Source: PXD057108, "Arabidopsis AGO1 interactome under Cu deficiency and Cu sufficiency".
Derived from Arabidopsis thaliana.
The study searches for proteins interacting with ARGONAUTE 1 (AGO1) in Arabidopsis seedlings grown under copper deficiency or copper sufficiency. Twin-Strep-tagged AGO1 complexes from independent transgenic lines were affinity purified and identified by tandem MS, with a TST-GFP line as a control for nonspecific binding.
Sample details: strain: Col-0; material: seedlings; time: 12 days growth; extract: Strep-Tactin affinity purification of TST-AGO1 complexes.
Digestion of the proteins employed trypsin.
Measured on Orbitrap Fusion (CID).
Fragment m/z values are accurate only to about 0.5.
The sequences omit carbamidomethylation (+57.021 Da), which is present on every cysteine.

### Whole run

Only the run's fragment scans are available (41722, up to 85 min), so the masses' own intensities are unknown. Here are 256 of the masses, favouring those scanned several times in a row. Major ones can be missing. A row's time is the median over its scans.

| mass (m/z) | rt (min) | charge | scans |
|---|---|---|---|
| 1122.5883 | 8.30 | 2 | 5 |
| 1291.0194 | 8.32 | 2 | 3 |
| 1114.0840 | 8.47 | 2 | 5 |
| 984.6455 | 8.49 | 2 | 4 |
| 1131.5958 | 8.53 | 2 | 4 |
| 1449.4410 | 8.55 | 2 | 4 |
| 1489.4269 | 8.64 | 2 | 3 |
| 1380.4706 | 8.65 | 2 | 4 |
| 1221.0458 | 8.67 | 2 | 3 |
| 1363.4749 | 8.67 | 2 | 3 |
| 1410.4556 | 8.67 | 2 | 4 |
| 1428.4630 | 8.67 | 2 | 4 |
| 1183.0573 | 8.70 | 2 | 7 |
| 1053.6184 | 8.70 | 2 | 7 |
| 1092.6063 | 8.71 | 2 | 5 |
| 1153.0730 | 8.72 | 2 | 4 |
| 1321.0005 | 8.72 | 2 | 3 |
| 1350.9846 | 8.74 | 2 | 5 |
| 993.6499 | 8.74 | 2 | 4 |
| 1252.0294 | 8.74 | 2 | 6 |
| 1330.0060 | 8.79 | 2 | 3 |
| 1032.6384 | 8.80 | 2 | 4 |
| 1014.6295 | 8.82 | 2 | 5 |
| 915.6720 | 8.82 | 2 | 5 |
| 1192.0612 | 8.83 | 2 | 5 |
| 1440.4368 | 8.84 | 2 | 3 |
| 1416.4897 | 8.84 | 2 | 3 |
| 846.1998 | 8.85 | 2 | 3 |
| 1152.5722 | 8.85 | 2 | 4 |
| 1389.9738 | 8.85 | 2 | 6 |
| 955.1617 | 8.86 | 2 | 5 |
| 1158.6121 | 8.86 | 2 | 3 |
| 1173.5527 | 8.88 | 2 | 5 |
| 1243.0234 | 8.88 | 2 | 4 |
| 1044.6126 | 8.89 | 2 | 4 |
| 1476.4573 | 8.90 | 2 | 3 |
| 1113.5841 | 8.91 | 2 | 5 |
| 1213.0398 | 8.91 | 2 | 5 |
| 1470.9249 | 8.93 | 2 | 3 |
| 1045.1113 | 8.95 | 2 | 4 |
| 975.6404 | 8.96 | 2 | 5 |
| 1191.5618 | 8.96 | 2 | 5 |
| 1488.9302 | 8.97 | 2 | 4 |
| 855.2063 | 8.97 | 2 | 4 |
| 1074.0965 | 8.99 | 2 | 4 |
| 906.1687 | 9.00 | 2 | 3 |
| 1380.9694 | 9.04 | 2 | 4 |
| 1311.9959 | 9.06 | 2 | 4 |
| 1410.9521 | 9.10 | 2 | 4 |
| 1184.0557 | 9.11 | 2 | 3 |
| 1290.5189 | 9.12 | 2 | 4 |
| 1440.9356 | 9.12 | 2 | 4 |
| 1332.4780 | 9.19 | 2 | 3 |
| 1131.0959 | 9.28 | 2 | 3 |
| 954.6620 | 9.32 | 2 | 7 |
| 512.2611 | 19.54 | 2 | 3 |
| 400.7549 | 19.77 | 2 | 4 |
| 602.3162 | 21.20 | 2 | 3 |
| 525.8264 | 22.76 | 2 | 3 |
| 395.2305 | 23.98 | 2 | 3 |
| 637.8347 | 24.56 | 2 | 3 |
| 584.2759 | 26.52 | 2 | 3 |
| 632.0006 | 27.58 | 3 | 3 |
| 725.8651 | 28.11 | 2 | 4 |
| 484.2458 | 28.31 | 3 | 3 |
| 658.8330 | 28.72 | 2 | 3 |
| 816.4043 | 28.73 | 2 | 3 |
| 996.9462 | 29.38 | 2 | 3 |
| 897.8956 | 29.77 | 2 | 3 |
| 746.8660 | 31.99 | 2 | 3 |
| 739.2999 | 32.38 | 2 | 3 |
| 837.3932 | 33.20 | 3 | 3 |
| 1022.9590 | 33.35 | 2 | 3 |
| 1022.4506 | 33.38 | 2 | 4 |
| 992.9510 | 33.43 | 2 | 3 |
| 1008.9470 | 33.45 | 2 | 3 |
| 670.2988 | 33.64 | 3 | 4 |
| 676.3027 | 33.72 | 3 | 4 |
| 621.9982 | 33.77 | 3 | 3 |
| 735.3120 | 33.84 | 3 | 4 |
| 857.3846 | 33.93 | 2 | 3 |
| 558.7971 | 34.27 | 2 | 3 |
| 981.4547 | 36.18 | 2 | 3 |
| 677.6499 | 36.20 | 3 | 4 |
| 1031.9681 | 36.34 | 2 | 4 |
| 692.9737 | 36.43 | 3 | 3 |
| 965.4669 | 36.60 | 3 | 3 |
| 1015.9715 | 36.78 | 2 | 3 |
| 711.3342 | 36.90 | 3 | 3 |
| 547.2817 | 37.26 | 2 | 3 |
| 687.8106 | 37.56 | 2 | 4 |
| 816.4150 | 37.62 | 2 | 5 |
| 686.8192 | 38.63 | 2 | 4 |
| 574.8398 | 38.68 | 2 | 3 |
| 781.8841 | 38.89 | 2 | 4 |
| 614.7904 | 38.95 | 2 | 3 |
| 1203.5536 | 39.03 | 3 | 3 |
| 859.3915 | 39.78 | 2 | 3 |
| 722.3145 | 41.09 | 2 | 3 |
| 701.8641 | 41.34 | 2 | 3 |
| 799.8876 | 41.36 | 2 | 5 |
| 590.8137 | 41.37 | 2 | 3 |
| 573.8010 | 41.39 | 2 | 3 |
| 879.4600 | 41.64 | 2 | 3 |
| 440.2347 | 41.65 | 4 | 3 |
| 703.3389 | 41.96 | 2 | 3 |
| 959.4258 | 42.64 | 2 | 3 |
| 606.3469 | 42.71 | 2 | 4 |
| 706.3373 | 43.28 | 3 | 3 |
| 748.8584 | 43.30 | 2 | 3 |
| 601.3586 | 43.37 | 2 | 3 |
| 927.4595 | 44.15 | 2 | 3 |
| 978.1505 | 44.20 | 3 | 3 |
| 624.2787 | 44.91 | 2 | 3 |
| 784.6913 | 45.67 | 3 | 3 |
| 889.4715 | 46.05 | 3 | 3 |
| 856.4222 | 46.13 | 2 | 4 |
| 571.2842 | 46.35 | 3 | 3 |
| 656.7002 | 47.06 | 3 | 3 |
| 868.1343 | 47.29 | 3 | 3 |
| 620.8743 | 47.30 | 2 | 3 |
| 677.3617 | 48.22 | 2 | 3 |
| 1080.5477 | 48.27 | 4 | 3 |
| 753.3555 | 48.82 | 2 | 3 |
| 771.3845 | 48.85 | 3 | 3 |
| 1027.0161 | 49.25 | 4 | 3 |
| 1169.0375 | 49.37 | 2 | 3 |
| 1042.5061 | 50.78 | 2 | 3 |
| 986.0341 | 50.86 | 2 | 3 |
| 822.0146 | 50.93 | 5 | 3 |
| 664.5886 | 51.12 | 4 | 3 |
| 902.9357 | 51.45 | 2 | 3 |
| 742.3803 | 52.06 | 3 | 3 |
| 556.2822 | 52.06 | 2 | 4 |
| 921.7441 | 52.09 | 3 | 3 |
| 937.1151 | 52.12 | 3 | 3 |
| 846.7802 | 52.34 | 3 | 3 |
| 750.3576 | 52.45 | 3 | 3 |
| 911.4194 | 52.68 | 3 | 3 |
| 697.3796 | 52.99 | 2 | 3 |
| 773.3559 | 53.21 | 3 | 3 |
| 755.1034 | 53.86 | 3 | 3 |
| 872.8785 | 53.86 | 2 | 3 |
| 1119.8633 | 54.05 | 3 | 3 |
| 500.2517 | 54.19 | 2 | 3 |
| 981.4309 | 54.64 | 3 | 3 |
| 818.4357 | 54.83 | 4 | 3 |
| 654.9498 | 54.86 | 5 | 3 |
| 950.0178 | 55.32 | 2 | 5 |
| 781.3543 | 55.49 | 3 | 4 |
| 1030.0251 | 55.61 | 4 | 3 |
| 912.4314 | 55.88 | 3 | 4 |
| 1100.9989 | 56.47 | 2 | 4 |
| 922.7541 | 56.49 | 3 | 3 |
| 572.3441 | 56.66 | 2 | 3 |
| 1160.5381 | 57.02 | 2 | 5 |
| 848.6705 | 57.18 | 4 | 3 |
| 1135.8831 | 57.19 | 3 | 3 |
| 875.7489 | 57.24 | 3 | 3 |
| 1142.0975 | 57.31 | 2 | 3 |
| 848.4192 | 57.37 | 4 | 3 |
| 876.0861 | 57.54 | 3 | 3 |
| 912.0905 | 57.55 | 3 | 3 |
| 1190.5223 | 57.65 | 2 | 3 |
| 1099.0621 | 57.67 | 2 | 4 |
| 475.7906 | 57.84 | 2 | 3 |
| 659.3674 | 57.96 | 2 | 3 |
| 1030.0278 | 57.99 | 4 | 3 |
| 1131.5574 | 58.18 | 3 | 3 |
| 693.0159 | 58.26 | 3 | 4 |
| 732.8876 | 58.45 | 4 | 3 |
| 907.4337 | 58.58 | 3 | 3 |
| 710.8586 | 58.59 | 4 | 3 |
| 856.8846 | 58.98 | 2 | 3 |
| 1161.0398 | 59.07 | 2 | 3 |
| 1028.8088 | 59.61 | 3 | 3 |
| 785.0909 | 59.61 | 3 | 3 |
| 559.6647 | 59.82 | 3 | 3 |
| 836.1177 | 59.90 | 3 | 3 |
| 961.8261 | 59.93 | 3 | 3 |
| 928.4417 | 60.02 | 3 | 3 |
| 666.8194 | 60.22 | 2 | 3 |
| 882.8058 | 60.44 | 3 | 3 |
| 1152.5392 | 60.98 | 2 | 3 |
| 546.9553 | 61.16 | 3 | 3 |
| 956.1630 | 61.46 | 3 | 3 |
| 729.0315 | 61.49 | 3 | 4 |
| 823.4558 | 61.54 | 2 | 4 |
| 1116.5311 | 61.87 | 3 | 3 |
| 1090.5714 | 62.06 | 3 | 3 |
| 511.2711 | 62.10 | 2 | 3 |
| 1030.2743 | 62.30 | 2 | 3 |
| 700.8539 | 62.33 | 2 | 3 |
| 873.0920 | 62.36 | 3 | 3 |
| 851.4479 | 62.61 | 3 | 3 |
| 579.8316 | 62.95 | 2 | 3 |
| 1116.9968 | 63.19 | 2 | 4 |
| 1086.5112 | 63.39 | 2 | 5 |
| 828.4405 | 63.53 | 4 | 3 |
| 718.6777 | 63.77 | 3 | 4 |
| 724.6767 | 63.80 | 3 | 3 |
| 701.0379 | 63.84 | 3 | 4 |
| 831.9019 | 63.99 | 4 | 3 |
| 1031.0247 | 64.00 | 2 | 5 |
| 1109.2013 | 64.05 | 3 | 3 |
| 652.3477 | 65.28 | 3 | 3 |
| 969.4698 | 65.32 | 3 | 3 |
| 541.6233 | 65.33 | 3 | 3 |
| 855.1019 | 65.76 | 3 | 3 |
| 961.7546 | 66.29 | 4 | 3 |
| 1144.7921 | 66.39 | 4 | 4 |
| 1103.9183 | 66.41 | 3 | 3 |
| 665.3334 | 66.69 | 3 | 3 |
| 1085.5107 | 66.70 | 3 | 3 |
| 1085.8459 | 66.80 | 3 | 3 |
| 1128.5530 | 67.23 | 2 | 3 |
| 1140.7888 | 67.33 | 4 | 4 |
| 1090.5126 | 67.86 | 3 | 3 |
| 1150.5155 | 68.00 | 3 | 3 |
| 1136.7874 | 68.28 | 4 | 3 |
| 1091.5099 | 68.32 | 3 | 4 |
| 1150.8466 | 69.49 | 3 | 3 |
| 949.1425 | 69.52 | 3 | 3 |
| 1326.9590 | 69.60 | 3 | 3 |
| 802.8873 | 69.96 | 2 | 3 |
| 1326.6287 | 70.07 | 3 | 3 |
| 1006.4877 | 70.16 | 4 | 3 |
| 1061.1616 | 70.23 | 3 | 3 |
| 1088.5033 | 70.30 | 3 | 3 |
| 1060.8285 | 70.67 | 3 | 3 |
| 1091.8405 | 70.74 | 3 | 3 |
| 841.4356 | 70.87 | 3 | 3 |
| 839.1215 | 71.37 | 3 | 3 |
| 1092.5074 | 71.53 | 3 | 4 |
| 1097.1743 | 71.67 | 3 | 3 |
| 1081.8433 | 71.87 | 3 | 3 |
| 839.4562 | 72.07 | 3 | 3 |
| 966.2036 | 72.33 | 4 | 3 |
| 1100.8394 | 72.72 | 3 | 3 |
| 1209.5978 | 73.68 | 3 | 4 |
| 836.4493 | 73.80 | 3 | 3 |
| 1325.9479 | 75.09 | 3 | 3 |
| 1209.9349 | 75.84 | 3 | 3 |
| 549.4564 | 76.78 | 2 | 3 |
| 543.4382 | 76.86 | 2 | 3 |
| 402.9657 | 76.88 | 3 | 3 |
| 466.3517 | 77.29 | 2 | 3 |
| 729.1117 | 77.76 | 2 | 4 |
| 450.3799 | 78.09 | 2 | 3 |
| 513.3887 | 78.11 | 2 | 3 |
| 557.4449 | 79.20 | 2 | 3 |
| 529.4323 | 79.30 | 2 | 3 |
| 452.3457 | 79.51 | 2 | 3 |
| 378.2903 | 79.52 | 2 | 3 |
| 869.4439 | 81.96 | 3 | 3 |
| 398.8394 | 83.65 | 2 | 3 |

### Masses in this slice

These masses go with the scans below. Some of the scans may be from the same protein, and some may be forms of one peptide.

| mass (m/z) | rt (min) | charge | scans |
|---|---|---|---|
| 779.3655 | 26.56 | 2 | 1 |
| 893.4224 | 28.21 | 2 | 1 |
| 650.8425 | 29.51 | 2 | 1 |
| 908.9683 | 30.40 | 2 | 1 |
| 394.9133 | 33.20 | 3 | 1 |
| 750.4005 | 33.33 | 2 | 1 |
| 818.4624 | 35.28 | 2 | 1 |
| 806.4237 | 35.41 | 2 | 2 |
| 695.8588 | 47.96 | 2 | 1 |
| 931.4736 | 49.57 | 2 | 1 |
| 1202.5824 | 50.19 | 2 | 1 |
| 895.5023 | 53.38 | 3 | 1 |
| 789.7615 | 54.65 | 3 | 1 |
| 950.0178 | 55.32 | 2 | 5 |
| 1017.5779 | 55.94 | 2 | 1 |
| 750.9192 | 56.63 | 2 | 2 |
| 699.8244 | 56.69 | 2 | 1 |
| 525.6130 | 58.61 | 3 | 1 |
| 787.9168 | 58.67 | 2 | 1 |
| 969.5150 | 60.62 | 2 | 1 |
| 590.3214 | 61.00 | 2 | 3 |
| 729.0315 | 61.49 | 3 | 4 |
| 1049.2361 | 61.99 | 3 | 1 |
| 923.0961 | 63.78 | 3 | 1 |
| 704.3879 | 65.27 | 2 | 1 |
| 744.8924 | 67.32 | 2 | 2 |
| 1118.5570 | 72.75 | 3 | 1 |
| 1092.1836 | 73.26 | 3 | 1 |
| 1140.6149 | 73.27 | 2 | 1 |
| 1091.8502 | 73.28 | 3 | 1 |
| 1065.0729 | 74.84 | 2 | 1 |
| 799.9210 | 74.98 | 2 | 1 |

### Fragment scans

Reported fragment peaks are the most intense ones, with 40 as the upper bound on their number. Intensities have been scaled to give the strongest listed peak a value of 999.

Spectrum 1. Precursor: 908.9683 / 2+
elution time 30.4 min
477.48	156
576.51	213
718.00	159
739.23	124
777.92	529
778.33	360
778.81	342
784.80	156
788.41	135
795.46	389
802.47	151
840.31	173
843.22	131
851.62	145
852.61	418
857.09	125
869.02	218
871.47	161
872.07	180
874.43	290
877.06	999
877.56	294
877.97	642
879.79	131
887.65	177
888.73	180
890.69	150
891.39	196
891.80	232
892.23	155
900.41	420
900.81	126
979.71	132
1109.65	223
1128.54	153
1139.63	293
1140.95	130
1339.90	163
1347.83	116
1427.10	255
Fragment annotation:
477.48,y5
576.51,y6 +V
788.41,y8 +VL
887.65,y9 +V
1139.63,y11 +HD
1339.90,y13 +TV
1427.10,y14 +S
777.92,y15(2+) +K
1128.54,b10
900.41,prec-18(2+)
Top hit: M[Oxidation]DKSTVHDVVLVGGSTR (secure)
Source protein: Heat shock 70 kDa protein 1 (HSP70-1, P22953)

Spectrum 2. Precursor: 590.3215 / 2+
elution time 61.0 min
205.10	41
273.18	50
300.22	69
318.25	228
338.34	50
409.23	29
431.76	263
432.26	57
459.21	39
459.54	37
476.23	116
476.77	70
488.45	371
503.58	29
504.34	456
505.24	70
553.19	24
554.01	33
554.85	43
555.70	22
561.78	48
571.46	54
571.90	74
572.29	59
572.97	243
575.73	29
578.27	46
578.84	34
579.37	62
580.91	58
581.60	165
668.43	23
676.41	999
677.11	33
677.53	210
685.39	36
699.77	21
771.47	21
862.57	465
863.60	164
Fragment annotation:
338.34,y2 +YR
409.23,y3 +A
579.37,y5 +VA
676.41,y6 +P
862.57,y7 +W
431.76,y7(2+)
488.45,y8(2+) +I
205.10,b2 +GF
318.25,b3 +I
504.34,b4 +W
771.47,b7 +PVA
300.22,b3-18
476.23,a4
581.60,prec-18(2+)
505.24,b4 iso1
863.60,y7 iso1
Top hit: GFIWPVAAYR (secure)
Source protein: Photosystem I reaction center subunit III, chloroplastic (PSAF, Q9SHE8)

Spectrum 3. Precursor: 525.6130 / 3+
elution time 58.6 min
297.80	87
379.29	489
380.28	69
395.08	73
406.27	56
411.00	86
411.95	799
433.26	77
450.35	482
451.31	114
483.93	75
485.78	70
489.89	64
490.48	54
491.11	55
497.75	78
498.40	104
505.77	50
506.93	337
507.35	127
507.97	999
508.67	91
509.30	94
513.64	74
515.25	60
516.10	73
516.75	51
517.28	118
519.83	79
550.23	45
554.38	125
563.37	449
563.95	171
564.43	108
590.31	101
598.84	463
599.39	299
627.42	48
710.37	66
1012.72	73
Fragment annotation:
379.29,y3 +GFR
450.35,y4 +A
563.37,y5 +L
710.37,y6 +F
406.27,y7(2+) +T
1012.72,b8
506.93,b8(2+)
598.84,b10(2+) +LA
627.42,b11(2+) +G
554.38,b9-18(2+)
590.31,b10-18(2+) or b10-17(2+)
519.83,prec-18(3+)
380.28,y3 iso1
451.31,y4 iso1
Top hit: TEKEYLTFLAGFR (secure)
Source protein: Thylakoid lumenal 19 kDa protein, chloroplastic (At3g63540, P82658)

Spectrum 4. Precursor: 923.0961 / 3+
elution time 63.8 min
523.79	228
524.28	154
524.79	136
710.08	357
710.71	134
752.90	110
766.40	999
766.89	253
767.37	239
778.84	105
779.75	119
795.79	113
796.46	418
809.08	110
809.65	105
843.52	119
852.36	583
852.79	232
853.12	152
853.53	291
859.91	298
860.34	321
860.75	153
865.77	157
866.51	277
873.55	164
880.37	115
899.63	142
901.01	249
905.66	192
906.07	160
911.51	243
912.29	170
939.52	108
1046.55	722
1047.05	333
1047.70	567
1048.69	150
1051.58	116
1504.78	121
Fragment annotation:
1046.55,y10
523.79,y10(2+)
710.71,y13(2+) +MEN
860.34,y17(2+)
852.36,b17-18(2+)
Top hit: RAMSADPATFGKGGMENSGDVEDIPSK (uncertain)
Source protein: Katanin p80 WD40 repeat-containing subunit B1 homolog KTN80.1 (KTN80.1, A0A1P8AW69), if the peptide is right

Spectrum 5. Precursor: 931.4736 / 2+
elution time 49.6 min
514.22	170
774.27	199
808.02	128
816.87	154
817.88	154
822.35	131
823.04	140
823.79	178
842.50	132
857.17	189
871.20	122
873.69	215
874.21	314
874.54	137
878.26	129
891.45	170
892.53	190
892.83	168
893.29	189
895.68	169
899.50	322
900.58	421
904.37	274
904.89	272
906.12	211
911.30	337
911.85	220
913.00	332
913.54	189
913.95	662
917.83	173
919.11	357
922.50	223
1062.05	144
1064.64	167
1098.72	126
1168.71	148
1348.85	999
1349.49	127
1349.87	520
Fragment annotation:
1348.85,y12
514.22,b5
891.45,b9-17
823.04,b15(2+) or y15-18(2+)
922.50,prec-18(2+)
Top hit: AKTNVPEPAELSEFMAK (uncertain)
Source protein: Biotin carboxyl carrier protein of acetyl-CoA carboxylase 2, chloroplastic (BCCP2, Q9LLC1), if the peptide is right

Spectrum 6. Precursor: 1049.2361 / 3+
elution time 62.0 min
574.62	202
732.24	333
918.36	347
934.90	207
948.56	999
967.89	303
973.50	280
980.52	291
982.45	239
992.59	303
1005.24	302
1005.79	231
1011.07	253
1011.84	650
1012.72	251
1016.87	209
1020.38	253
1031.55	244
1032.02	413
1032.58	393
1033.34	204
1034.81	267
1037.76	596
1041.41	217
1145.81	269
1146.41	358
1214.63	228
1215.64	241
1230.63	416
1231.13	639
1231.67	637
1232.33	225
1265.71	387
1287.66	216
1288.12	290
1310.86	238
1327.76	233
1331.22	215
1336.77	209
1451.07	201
Fragment annotation:
732.24,y6
980.52,y8 +FT
1214.63,y10 +YA
1327.76,y11 +I
1032.02,y18(2+)
1145.81,y20(2+) +IN
1231.13,y22(2+) +GI
1287.66,y23(2+) +I
1331.22,y24(2+) +S
1011.07,y27(3+) +IQE
Top hit: DIQESIGIINTKPKPLAIYAFTNDENLK (probable)
Source protein: Aldehyde dehydrogenase family 3 member F1 (ALDH3F1, Q70E96)

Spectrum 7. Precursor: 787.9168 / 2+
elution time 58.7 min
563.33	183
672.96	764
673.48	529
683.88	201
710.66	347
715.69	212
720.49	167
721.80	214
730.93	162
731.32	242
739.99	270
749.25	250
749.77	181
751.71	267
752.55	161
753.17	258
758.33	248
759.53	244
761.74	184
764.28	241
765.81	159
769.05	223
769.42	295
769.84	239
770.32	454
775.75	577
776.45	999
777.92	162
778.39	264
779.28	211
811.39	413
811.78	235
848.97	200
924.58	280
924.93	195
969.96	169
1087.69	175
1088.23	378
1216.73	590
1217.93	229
Fragment annotation:
563.33,y5
710.66,y6 +F
811.39,y7 +T
924.58,y8 +L
1087.69,y9 +Y
1216.73,y10 +E
672.96,y11(2+) +K
764.28,b6
1217.93,y10 iso1
Top hit: TEKEYLTFLAGFR (secure)
Source protein: Thylakoid lumenal 19 kDa protein, chloroplastic (At3g63540, P82658)

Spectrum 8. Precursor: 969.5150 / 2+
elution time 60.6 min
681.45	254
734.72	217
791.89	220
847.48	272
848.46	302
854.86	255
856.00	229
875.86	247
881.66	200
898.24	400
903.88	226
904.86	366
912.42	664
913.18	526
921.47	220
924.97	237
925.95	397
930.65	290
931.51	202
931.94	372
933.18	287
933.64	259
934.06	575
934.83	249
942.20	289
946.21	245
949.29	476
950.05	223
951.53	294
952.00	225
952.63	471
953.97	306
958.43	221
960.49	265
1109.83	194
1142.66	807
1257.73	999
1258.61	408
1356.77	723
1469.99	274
Fragment annotation:
734.72,y6
848.46,y7 +N
1142.66,y9 +FF
1257.73,y10 +D
1356.77,y11 +V
1469.99,y12 +L
681.45,b6
960.49,prec-18(2+)
1258.61,y10 iso1
Top hit: VQQLLVDFFNGKELCK (secure)
Source protein: Heat shock 70 kDa protein 3 (HSP70-3, O65719)

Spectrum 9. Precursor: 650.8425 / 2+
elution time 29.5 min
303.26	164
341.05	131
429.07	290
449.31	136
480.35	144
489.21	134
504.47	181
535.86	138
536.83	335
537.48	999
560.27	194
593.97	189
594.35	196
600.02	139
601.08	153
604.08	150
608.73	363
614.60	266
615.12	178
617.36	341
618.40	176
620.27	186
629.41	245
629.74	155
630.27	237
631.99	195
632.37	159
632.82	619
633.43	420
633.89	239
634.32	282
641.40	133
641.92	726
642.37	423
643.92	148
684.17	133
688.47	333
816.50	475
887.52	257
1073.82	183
Fragment annotation:
303.26,y2 +KR
489.21,y4 +GE
560.27,y5 +A
617.36,y6 +G
688.47,y7 +A
816.50,y8 +Q
887.52,y9 +A
537.48,y10(2+) +W
594.35,y11(2+) +N
641.92,prec-18(2+)
618.40,y6 iso1
Top hit: LNWAQAGAGEKR (secure)
Source protein: Polyadenylate-binding protein RBP45A (RBP45A, Q9FPJ8)

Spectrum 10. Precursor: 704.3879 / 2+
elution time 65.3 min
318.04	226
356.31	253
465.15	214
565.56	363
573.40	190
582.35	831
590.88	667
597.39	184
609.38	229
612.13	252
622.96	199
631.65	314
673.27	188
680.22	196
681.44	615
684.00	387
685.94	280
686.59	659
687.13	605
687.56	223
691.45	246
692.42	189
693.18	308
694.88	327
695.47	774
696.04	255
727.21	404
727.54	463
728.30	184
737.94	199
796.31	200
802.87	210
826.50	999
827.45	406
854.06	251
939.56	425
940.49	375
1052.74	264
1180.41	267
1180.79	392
Against scan 8, this peptide measures about 530.25 Da lighter. Shared peaks include that scan's b6. Moved by the same mass: scan 8's y7 to 318.04 (y3 here), y9 to 612.13 (y5 here), y10 to 727.54 (y6 here), y11 to 826.50 (y7 here), y12 to 939.56 (y8 here).
Fragment annotation:
318.04,y3 +NGK
465.15,y4 +F
612.13,y5 +F
727.54,y6 +D
826.50,y7 +V
939.56,y8 +L
1052.74,y9 +L
1180.79,y10 +Q
590.88,y10(2+)
356.31,b3 +VQQ
582.35,b5 +LL
681.44,b6 +V
796.31,b7 +D
695.47,prec-18(2+)
827.45,y7 iso1
Top hit: VQQLLVDFFNGK (secure)
Source protein: Heat shock 70 kDa protein 3 (HSP70-3, O65719)

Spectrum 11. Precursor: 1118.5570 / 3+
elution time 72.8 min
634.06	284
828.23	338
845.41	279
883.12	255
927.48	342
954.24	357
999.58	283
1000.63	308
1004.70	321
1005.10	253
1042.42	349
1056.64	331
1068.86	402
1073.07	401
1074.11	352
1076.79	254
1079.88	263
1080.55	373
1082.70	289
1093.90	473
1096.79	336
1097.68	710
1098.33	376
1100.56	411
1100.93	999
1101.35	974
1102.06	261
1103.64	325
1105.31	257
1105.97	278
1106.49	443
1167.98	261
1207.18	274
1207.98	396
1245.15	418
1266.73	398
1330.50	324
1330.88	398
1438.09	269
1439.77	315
Fragment annotation: no assignments
Top hit: unknown

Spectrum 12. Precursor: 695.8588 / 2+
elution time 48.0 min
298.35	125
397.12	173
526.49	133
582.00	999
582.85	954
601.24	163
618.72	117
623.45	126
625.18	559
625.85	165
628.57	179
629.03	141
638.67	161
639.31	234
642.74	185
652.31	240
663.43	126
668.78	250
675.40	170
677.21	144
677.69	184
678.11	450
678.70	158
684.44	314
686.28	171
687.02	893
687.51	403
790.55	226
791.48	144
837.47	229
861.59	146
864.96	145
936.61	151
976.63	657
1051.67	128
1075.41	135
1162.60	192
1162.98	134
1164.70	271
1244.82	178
Fragment annotation:
675.40,y7
790.55,y8 +D
861.59,y9 +A
976.63,y10 +D
1075.41,y11 +V
1162.60,y12 +S
582.00,y12(2+)
638.67,y13(2+) +I
601.24,b6
1244.82,b13
298.35,b3-18
397.12,b4-18
687.02,prec-18(2+)
791.48,y8 iso1
Top hit: DISVDADGTSLAVK (secure)
Source protein: Probable inactive shikimate kinase like 2, chloroplastic (SKL2, O82290)

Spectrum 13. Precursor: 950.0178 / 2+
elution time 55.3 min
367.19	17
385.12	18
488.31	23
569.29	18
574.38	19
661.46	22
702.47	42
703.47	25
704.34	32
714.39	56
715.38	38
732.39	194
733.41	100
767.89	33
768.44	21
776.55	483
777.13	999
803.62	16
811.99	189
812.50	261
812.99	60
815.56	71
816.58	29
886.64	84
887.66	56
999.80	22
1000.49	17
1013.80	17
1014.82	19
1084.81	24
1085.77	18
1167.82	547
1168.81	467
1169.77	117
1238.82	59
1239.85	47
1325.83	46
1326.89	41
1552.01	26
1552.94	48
Fragment annotation:
702.47,y6
815.56,y7 +L
886.64,y8 +A
999.80,y9 +L
1167.82,y11 +PA
1238.82,y12 +A
1325.83,y13 +S
1552.01,y15 +PE
776.55,y15(2+)
811.99,y16(2+) +A
574.38,b5
661.46,b6 +S
732.39,b7 +A
1084.81,b11
714.39,b7-18
704.34,a7
703.47,y6 iso1
733.41,b7 iso1
816.58,y7 iso1
887.66,y8 iso1
1085.77,b11 iso1
1168.81,y11 iso1
1239.85,y12 iso1
1326.89,y13 iso1
Top hit: LYAPESAPALALNAQIEK (secure)
Source protein: Photosystem I reaction center subunit III, chloroplastic (PSAF, Q9SHE8)

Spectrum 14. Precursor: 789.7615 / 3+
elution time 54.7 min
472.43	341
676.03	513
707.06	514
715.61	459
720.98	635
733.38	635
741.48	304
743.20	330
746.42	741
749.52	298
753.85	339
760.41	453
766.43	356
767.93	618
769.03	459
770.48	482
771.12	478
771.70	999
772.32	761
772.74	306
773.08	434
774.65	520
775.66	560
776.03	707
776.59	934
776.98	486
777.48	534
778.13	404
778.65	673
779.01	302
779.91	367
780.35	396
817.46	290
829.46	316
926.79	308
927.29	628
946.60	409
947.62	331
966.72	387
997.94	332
Fragment annotation: no assignments
Top hit: unidentified

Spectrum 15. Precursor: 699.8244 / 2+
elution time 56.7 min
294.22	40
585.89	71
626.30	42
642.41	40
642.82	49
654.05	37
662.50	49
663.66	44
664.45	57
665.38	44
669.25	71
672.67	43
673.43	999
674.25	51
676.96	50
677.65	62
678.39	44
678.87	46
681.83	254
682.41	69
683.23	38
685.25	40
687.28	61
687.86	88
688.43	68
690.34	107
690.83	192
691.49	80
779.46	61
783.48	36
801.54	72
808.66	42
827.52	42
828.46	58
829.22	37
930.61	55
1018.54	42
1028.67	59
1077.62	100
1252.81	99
Fragment annotation: no assignments
Top hit: no peptide assigned

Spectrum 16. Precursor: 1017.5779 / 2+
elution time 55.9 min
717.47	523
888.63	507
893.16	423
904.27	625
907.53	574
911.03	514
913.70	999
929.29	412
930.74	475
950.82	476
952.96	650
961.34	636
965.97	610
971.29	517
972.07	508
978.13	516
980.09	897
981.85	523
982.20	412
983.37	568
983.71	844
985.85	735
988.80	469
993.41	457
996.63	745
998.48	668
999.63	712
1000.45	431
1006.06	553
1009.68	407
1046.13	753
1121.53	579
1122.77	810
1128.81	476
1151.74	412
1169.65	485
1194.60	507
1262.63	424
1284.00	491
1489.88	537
Fragment annotation:
717.47,y7
913.70,y9 +PV
961.34,y19(2+)
907.53,b9
1121.53,b11 +LT
Top hit: IIMAAAAQHLTPVTLELGGK (probable)
Source protein: Aldehyde dehydrogenase family 3 member F1 (ALDH3F1, Q70E96)

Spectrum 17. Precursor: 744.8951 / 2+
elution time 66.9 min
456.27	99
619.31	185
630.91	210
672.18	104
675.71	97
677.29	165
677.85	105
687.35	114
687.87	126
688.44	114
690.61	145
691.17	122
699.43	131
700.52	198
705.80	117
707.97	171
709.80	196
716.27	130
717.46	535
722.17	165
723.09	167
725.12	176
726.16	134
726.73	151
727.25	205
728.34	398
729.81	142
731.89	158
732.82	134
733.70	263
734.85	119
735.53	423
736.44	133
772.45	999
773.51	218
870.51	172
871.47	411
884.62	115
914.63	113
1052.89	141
Fragment annotation:
772.45,y7
871.47,y8 +V
717.46,b8
699.43,b8-18
735.53,prec-18(2+)
773.51,y7 iso1
Top hit: LSSSATAVPDELSLV (uncertain)
Source protein: Zeta-carotene desaturase, chloroplastic/chromoplastic (ZDS1, Q38893), if the peptide is right

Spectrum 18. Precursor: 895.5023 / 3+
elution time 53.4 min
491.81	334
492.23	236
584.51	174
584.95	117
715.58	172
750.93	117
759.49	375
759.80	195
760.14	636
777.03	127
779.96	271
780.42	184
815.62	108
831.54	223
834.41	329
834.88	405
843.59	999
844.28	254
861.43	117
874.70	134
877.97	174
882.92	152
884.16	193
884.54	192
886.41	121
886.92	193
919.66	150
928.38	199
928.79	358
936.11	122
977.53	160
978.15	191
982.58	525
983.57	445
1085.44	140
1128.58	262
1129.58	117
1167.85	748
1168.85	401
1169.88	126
Relative to scan 13, this peptide measures about 785.46 Da heavier. Recurring here: that scan's y7, y8 and y11.
Fragment annotation:
815.62,y7
886.41,y8 +A
1167.85,y11 +PAL
584.51,y11(2+)
759.49,b14(2+)
843.59,b16(2+) +PA
834.41,b16-18(2+)
1168.85,y11 iso1
Top hit: KLESSLKLYAPESAPALALNAQIEK (uncertain)
Source protein: Photosystem I reaction center subunit III, chloroplastic (PSAF, Q9SHE8), if the peptide is right

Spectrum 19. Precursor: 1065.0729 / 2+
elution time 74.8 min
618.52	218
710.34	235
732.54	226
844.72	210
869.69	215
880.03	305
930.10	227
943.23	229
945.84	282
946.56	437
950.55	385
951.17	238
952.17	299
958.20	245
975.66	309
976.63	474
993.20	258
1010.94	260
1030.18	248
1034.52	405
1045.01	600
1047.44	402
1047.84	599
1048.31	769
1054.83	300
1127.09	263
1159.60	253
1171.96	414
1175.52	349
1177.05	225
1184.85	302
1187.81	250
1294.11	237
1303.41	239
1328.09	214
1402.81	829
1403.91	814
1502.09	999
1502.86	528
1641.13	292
Fragment annotation:
618.52,y6
844.72,y8 +LL
945.84,y9 +T
1187.81,y11 +EI
1402.81,y13 +SQ
1502.09,y14 +V
1184.85,b11
1641.13,b15
1403.91,y13 iso1
Top hit: DGNDLLVSQEITLLEALTGK (probable)
Source protein: J domain-containing protein (AN1_LOCUS15129, A0A654FIA4)

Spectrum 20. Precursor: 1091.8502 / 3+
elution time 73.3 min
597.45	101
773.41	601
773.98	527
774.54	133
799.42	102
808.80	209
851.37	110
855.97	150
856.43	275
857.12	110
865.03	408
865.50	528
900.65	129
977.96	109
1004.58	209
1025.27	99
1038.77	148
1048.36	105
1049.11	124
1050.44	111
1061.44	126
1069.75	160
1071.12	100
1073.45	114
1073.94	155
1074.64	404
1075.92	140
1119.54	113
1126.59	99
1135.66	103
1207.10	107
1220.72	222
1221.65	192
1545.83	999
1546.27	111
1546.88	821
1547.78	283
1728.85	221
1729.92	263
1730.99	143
Fragment annotation:
597.45,y5
1004.58,y8 +YML
1119.54,y9 +D
1220.72,y10 +T
1545.83,y13 +PEV
808.80,y14(2+) +A
1729.92,y15 +L
1074.64,y19(2+)
1126.59,b10
1728.85,b16
865.03,b16(2+)
977.96,b18(2+) +PE
1135.66,b21(2+) +VTD
855.97,b16-18(2+)
1221.65,y10 iso1
1730.99,y15 iso1
Top hit: FQTEGPDHTIFVGDLAPEVTDYMLSDTFK (probable)
Source protein: Polyadenylate-binding protein RBP45A (RBP45A, Q9FPJ8)

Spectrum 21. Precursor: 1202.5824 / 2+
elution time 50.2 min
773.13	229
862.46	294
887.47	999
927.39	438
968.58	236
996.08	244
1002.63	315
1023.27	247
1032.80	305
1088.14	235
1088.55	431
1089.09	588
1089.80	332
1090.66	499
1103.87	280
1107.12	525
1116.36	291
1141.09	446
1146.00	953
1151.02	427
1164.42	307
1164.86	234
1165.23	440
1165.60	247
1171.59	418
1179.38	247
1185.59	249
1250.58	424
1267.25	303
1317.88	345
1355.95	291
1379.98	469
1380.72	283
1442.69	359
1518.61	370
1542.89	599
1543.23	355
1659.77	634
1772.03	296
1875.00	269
Fragment annotation:
887.47,y8
1002.63,y9 +D
1103.87,y10 +T
1250.58,y11 +F
1379.98,y12 +E
1542.89,y13 +Y
862.46,b9
Top hit: SAVSTSTIDYEFTDGGKEVELR (probable)
Source protein: Probable inactive shikimate kinase like 2, chloroplastic (SKL2, O82290)

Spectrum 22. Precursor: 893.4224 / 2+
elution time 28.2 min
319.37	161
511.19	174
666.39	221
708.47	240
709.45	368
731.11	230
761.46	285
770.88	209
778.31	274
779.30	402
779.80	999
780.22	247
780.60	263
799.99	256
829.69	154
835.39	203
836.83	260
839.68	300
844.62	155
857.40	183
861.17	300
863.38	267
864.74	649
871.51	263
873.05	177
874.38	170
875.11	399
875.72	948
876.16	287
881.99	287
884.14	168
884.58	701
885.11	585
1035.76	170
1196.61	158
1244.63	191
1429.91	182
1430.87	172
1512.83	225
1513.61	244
Fragment annotation:
779.80,y14(2+)
874.38,a9
884.58,prec-18(2+)
Top hit: VEKGTNGTDSEFYNPK (uncertain)
Source protein: Thylakoid lumenal 19 kDa protein, chloroplastic (At3g63540, P82658), if the peptide is right

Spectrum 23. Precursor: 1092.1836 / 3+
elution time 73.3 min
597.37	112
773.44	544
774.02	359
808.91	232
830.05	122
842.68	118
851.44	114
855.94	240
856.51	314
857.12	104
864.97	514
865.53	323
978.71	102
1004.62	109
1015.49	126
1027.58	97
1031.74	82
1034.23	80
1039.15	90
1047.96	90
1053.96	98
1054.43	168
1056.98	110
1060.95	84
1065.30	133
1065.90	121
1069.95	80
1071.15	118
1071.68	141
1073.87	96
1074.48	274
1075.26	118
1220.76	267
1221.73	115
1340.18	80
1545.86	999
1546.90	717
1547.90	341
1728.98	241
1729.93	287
Fragment annotation:
597.37,y5
1004.62,y8 +YML
1220.76,y10 +TD
1545.86,y13 +PEV
808.91,y14(2+) +A
1729.93,y15 +L
1074.48,y19(2+)
1728.98,b16
864.97,b16(2+)
1027.58,b19(2+) +PEV
1069.95,b20-17(2+)
1221.73,y10 iso1
1546.90,y13 iso1
Top hit: FQTEGPDHTIFVGDLAPEVTDYMLSDTFK at M+1 (probable)
Source protein: Polyadenylate-binding protein RBP45A (RBP45A, Q9FPJ8)

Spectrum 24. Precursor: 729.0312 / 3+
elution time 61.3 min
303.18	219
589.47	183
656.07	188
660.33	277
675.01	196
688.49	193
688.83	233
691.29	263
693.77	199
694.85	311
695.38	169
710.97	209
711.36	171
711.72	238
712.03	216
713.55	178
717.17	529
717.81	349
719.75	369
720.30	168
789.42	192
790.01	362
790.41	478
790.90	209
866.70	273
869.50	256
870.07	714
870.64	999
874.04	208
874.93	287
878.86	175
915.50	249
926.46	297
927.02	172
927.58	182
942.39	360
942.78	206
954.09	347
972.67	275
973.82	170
Fragment annotation:
303.18,y2 +QR
915.50,y8
660.33,y12(2+)
717.81,y13(2+) +D
790.01,y15(2+) +GS
870.07,y16(2+) +C
926.46,y17(2+) +L
675.01,y19(3+) +GL
942.39,b18(2+)
Top hit: YGLLCGSDGLPHLIVN[Deamidated]GDQR (favoured)
Source protein: Photosystem I reaction center subunit III, chloroplastic (PSAF, Q9SHE8), if the peptide is right

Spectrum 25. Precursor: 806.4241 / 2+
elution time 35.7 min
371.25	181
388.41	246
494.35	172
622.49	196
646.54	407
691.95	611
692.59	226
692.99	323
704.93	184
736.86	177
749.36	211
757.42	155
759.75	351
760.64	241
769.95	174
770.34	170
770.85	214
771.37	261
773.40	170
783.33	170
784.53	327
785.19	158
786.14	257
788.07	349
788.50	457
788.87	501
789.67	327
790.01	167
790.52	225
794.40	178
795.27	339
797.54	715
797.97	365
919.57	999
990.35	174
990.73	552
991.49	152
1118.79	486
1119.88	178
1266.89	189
Fragment annotation:
646.54,y6
919.57,y9 +GTD
990.73,y10 +A
1118.79,y11 +K
494.35,b5
622.49,b6 +K
797.54,prec-18(2+)
1119.88,y11 iso1
Top hit: TGSTFKAGTDSIISAR (probable)
Source protein: PLAT domain-containing protein 2 (PLAT2, Q9SIE7)

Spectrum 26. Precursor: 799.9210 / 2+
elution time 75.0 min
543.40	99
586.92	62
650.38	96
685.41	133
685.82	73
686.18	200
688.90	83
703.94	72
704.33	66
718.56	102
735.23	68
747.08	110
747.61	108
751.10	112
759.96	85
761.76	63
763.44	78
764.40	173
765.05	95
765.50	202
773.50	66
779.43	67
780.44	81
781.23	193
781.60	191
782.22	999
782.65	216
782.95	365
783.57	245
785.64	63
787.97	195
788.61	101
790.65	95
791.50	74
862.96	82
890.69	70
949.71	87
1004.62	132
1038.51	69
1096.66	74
Fragment annotation:
543.40,y5
949.71,y9
1096.66,y10 +F
650.38,b5
773.50,y7-18
1038.51,b9-18
Top hit: [Gln->pyro-Glu]-QFLMFSATFPVTVK (probable)
Source protein: DEAD-box ATP-dependent RNA helicase 12 (RH12, Q9M2E0)

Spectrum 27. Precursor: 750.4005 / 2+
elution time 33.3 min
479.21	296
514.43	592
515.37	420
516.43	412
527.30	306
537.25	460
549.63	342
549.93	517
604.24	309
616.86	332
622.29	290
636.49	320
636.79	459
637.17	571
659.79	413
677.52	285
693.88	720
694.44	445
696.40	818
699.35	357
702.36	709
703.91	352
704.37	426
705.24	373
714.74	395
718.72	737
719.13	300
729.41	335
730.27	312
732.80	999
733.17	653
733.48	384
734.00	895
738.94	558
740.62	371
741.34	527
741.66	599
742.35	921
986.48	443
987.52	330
Fragment annotation:
637.17,y11(2+)
514.43,y4 or b5
741.34,prec-18(2+)
Top hit: ILAESAREDLPER at M+1 (uncertain)
Source protein: Flavonol 7-O-rhamnosyltransferase (UGT89C1, Q9LNE6), if the peptide is right

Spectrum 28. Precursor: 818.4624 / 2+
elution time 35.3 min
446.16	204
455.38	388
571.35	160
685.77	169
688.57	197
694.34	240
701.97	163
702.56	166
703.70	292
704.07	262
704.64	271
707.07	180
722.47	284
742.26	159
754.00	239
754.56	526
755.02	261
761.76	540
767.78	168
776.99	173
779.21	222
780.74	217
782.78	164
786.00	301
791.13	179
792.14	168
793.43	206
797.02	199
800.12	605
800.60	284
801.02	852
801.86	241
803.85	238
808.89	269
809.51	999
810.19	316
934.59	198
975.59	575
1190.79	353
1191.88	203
Fragment annotation:
446.16,y4
702.56,y6 +KK
975.59,y9 +SGE
934.59,b9
1190.79,b11 +KK
809.51,prec-18(2+)
1191.88,b11 iso1
Top hit: SYLIAISGEKKPAMK (uncertain)
Source protein: Photosystem I reaction center subunit III, chloroplastic (PSAF, Q9SHE8), if the peptide is right

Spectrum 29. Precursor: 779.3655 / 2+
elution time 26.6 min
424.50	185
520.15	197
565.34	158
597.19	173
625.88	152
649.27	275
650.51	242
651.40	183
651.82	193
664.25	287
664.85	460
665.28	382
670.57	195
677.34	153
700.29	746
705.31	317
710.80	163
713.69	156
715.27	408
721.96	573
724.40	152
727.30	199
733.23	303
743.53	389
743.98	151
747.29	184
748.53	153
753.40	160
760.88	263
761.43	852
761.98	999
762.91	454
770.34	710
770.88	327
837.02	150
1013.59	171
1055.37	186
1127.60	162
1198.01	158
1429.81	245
Fragment annotation:
649.27,y5
1127.60,y9
700.29,y12(2+) +NGT
1055.37,b10-17
770.34,prec-18(2+)
Top hit: GTNGTDSEFYNPKK (probable)
Source protein: Thylakoid lumenal 19 kDa protein, chloroplastic (At3g63540, P82658)

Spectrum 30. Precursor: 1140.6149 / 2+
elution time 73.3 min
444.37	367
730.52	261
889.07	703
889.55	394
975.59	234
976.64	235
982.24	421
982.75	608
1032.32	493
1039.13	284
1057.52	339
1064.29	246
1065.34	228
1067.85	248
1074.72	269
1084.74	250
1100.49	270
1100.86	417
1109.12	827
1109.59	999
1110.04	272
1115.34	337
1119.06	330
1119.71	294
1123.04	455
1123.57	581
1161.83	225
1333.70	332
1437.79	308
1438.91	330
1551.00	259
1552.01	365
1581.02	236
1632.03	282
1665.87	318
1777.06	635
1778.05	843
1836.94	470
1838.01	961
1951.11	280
Against scan 2, this peptide measures about 1100.59 Da heavier. Moved by the same mass, divided by the ion's charge: scan 2's y2 to 1438.91 (y12 here), y6 to 1777.06 (y16 here), y7(2+) to 982.24 (y17(2+) here).
Fragment annotation:
444.37,y4
730.52,y7 +NGD
1119.71,y10 +EFL
1438.91,y12 +YR
1581.02,y14 +AA
1777.06,y16 +PV
889.07,y16(2+)
982.24,y17(2+) +W
1161.83,b10
1437.79,b12 +EF
1551.00,b13 +L
1836.94,b16 +NGD
975.59,b17(2+) +L
1032.32,b18(2+) +I
1067.85,b19(2+) +A
1778.05,y16 iso1
Top hit: GFIWPVAAYREFLNGDLIAK (secure)
Source protein: Photosystem I reaction center subunit III, chloroplastic (PSAF, Q9SHE8)

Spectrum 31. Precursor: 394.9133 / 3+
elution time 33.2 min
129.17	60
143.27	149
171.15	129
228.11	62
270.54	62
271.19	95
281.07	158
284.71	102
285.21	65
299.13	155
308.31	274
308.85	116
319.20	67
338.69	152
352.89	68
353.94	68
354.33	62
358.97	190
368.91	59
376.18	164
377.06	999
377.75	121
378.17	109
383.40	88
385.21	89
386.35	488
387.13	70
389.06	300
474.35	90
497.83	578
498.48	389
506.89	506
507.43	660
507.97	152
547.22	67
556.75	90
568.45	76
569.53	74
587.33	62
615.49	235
Fragment annotation:
615.49,y6
308.31,y6(2+)
506.89,y10(2+)
556.75,y11(2+) +V
171.15,b2 +AV
228.11,b3 +G
568.45,b6 +KVL
284.71,b6(2+)
377.06,b8(2+) +PS
129.17,y1-18
389.06,prec-18(3+)
Top hit: AVGKVLPSLNGK (probable)
Source protein: Glyceraldehyde-3-phosphate dehydrogenase GAPC2, cytosolic (GAPC2, Q9FX54)

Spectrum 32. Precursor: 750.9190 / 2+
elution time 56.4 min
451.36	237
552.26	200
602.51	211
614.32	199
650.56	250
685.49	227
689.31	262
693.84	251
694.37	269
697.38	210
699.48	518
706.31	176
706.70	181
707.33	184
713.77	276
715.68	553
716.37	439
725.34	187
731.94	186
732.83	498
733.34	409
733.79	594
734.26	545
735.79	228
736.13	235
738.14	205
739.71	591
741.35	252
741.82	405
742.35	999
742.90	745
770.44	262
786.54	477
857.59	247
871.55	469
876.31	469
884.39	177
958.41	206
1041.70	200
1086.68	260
Fragment annotation:
602.51,y6
715.68,y7 +L
786.54,y8 +A
857.59,y9 +A
1086.68,y11 +QT
1041.70,b11
742.35,prec-18(2+)
Top hit: LTAEQTAALAAALEK (secure)
Source protein: Flavonol 7-O-rhamnosyltransferase (UGT89C1, Q9LNE6)

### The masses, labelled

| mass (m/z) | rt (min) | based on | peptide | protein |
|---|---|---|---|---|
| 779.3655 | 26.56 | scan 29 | GTNGTDSEFYNPKK | At3g63540 |
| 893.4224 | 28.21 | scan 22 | VEKGTNGTDSEFYNPK (uncertain) | At3g63540, if the peptide is right |
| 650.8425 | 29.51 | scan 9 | LNWAQAGAGEKR | RBP45A |
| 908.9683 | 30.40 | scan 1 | M[Oxidation]DKSTVHDVVLVGGSTR | HSP70-1 |
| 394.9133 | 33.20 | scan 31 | AVGKVLPSLNGK | GAPC2 |
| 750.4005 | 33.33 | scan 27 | ILAESAREDLPER at M+1 (uncertain) | UGT89C1, if the peptide is right |
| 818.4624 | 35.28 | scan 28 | SYLIAISGEKKPAMK (uncertain) | PSAF, if the peptide is right |
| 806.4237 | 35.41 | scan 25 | TGSTFKAGTDSIISAR | PLAT2 |
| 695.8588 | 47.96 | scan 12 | DISVDADGTSLAVK | SKL2 |
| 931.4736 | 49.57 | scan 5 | AKTNVPEPAELSEFMAK (uncertain) | BCCP2, if the peptide is right |
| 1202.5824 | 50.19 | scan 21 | SAVSTSTIDYEFTDGGKEVELR | SKL2 |
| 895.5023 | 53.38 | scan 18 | KLESSLKLYAPESAPALALNAQIEK (uncertain) | PSAF, if the peptide is right |
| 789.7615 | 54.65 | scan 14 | unlabelled | - |
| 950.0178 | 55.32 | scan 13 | LYAPESAPALALNAQIEK | PSAF |
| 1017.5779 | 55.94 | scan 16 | IIMAAAAQHLTPVTLELGGK | ALDH3F1 |
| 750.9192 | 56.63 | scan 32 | LTAEQTAALAAALEK | UGT89C1 |
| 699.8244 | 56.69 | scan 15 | unlabelled | - |
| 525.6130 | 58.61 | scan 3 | TEKEYLTFLAGFR | At3g63540 |
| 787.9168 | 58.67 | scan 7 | TEKEYLTFLAGFR | At3g63540 |
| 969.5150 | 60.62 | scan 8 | VQQLLVDFFNGKELCK | HSP70-3 |
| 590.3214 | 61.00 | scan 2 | GFIWPVAAYR | PSAF |
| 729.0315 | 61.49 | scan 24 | YGLLCGSDGLPHLIVN[Deamidated]GDQR (uncertain) | PSAF, if the peptide is right |
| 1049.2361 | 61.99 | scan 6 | DIQESIGIINTKPKPLAIYAFTNDENLK | ALDH3F1 |
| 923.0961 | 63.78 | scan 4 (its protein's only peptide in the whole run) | RAMSADPATFGKGGMENSGDVEDIPSK (uncertain) | KTN80.1, if the peptide is right (rests on one peptide) |
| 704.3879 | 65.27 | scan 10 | VQQLLVDFFNGK | HSP70-3 |
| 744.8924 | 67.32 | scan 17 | LSSSATAVPDELSLV (uncertain) | ZDS1, if the peptide is right |
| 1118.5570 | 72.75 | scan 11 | unlabelled | - |
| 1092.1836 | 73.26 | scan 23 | FQTEGPDHTIFVGDLAPEVTDYMLSDTFK at M+1 | RBP45A |
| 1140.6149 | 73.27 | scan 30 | GFIWPVAAYREFLNGDLIAK | PSAF |
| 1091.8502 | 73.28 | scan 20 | FQTEGPDHTIFVGDLAPEVTDYMLSDTFK | RBP45A |
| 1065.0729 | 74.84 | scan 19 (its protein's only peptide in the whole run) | DGNDLLVSQEITLLEALTGK | J domain-containing protein (A0A654FIA4) (rests on one peptide) |
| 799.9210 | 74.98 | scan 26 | [Gln->pyro-Glu]-QFLMFSATFPVTVK | RH12 |

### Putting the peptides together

- Scans 2, 13 and 30: 3 peptides of Photosystem I reaction center subunit III, chloroplastic (PSAF, Q9SHE8). These scans cover residues 98-115 and 200-219 of its 221 residues. Scans 18, 24 and 28 may belong here too.
- Scans 3, 7 and 29: 2 peptides of Thylakoid lumenal 19 kDa protein, chloroplastic (At3g63540, P82658). These scans cover residues 105-118 and 120-132 of its 229 residues. Scan 22 may belong here too.
- Scans 6 and 16: 2 peptides of Aldehyde dehydrogenase family 3 member F1 (ALDH3F1, Q70E96). These scans cover residues 199-218 and 359-386 of its 484 residues.
- Scans 8 and 10: 2 peptides of Heat shock 70 kDa protein 3 (HSP70-3, O65719). These scans cover residues 352-367 of its 649 residues.
- Scans 9, 20 and 23: 2 peptides of Polyadenylate-binding protein RBP45A (RBP45A, Q9FPJ8). These scans cover residues 135-175 of its 387 residues.
- Scans 12 and 21: 2 peptides of Probable inactive shikimate kinase like 2, chloroplastic (SKL2, O82290). These scans cover residues 71-92 and 105-118 of its 387 residues.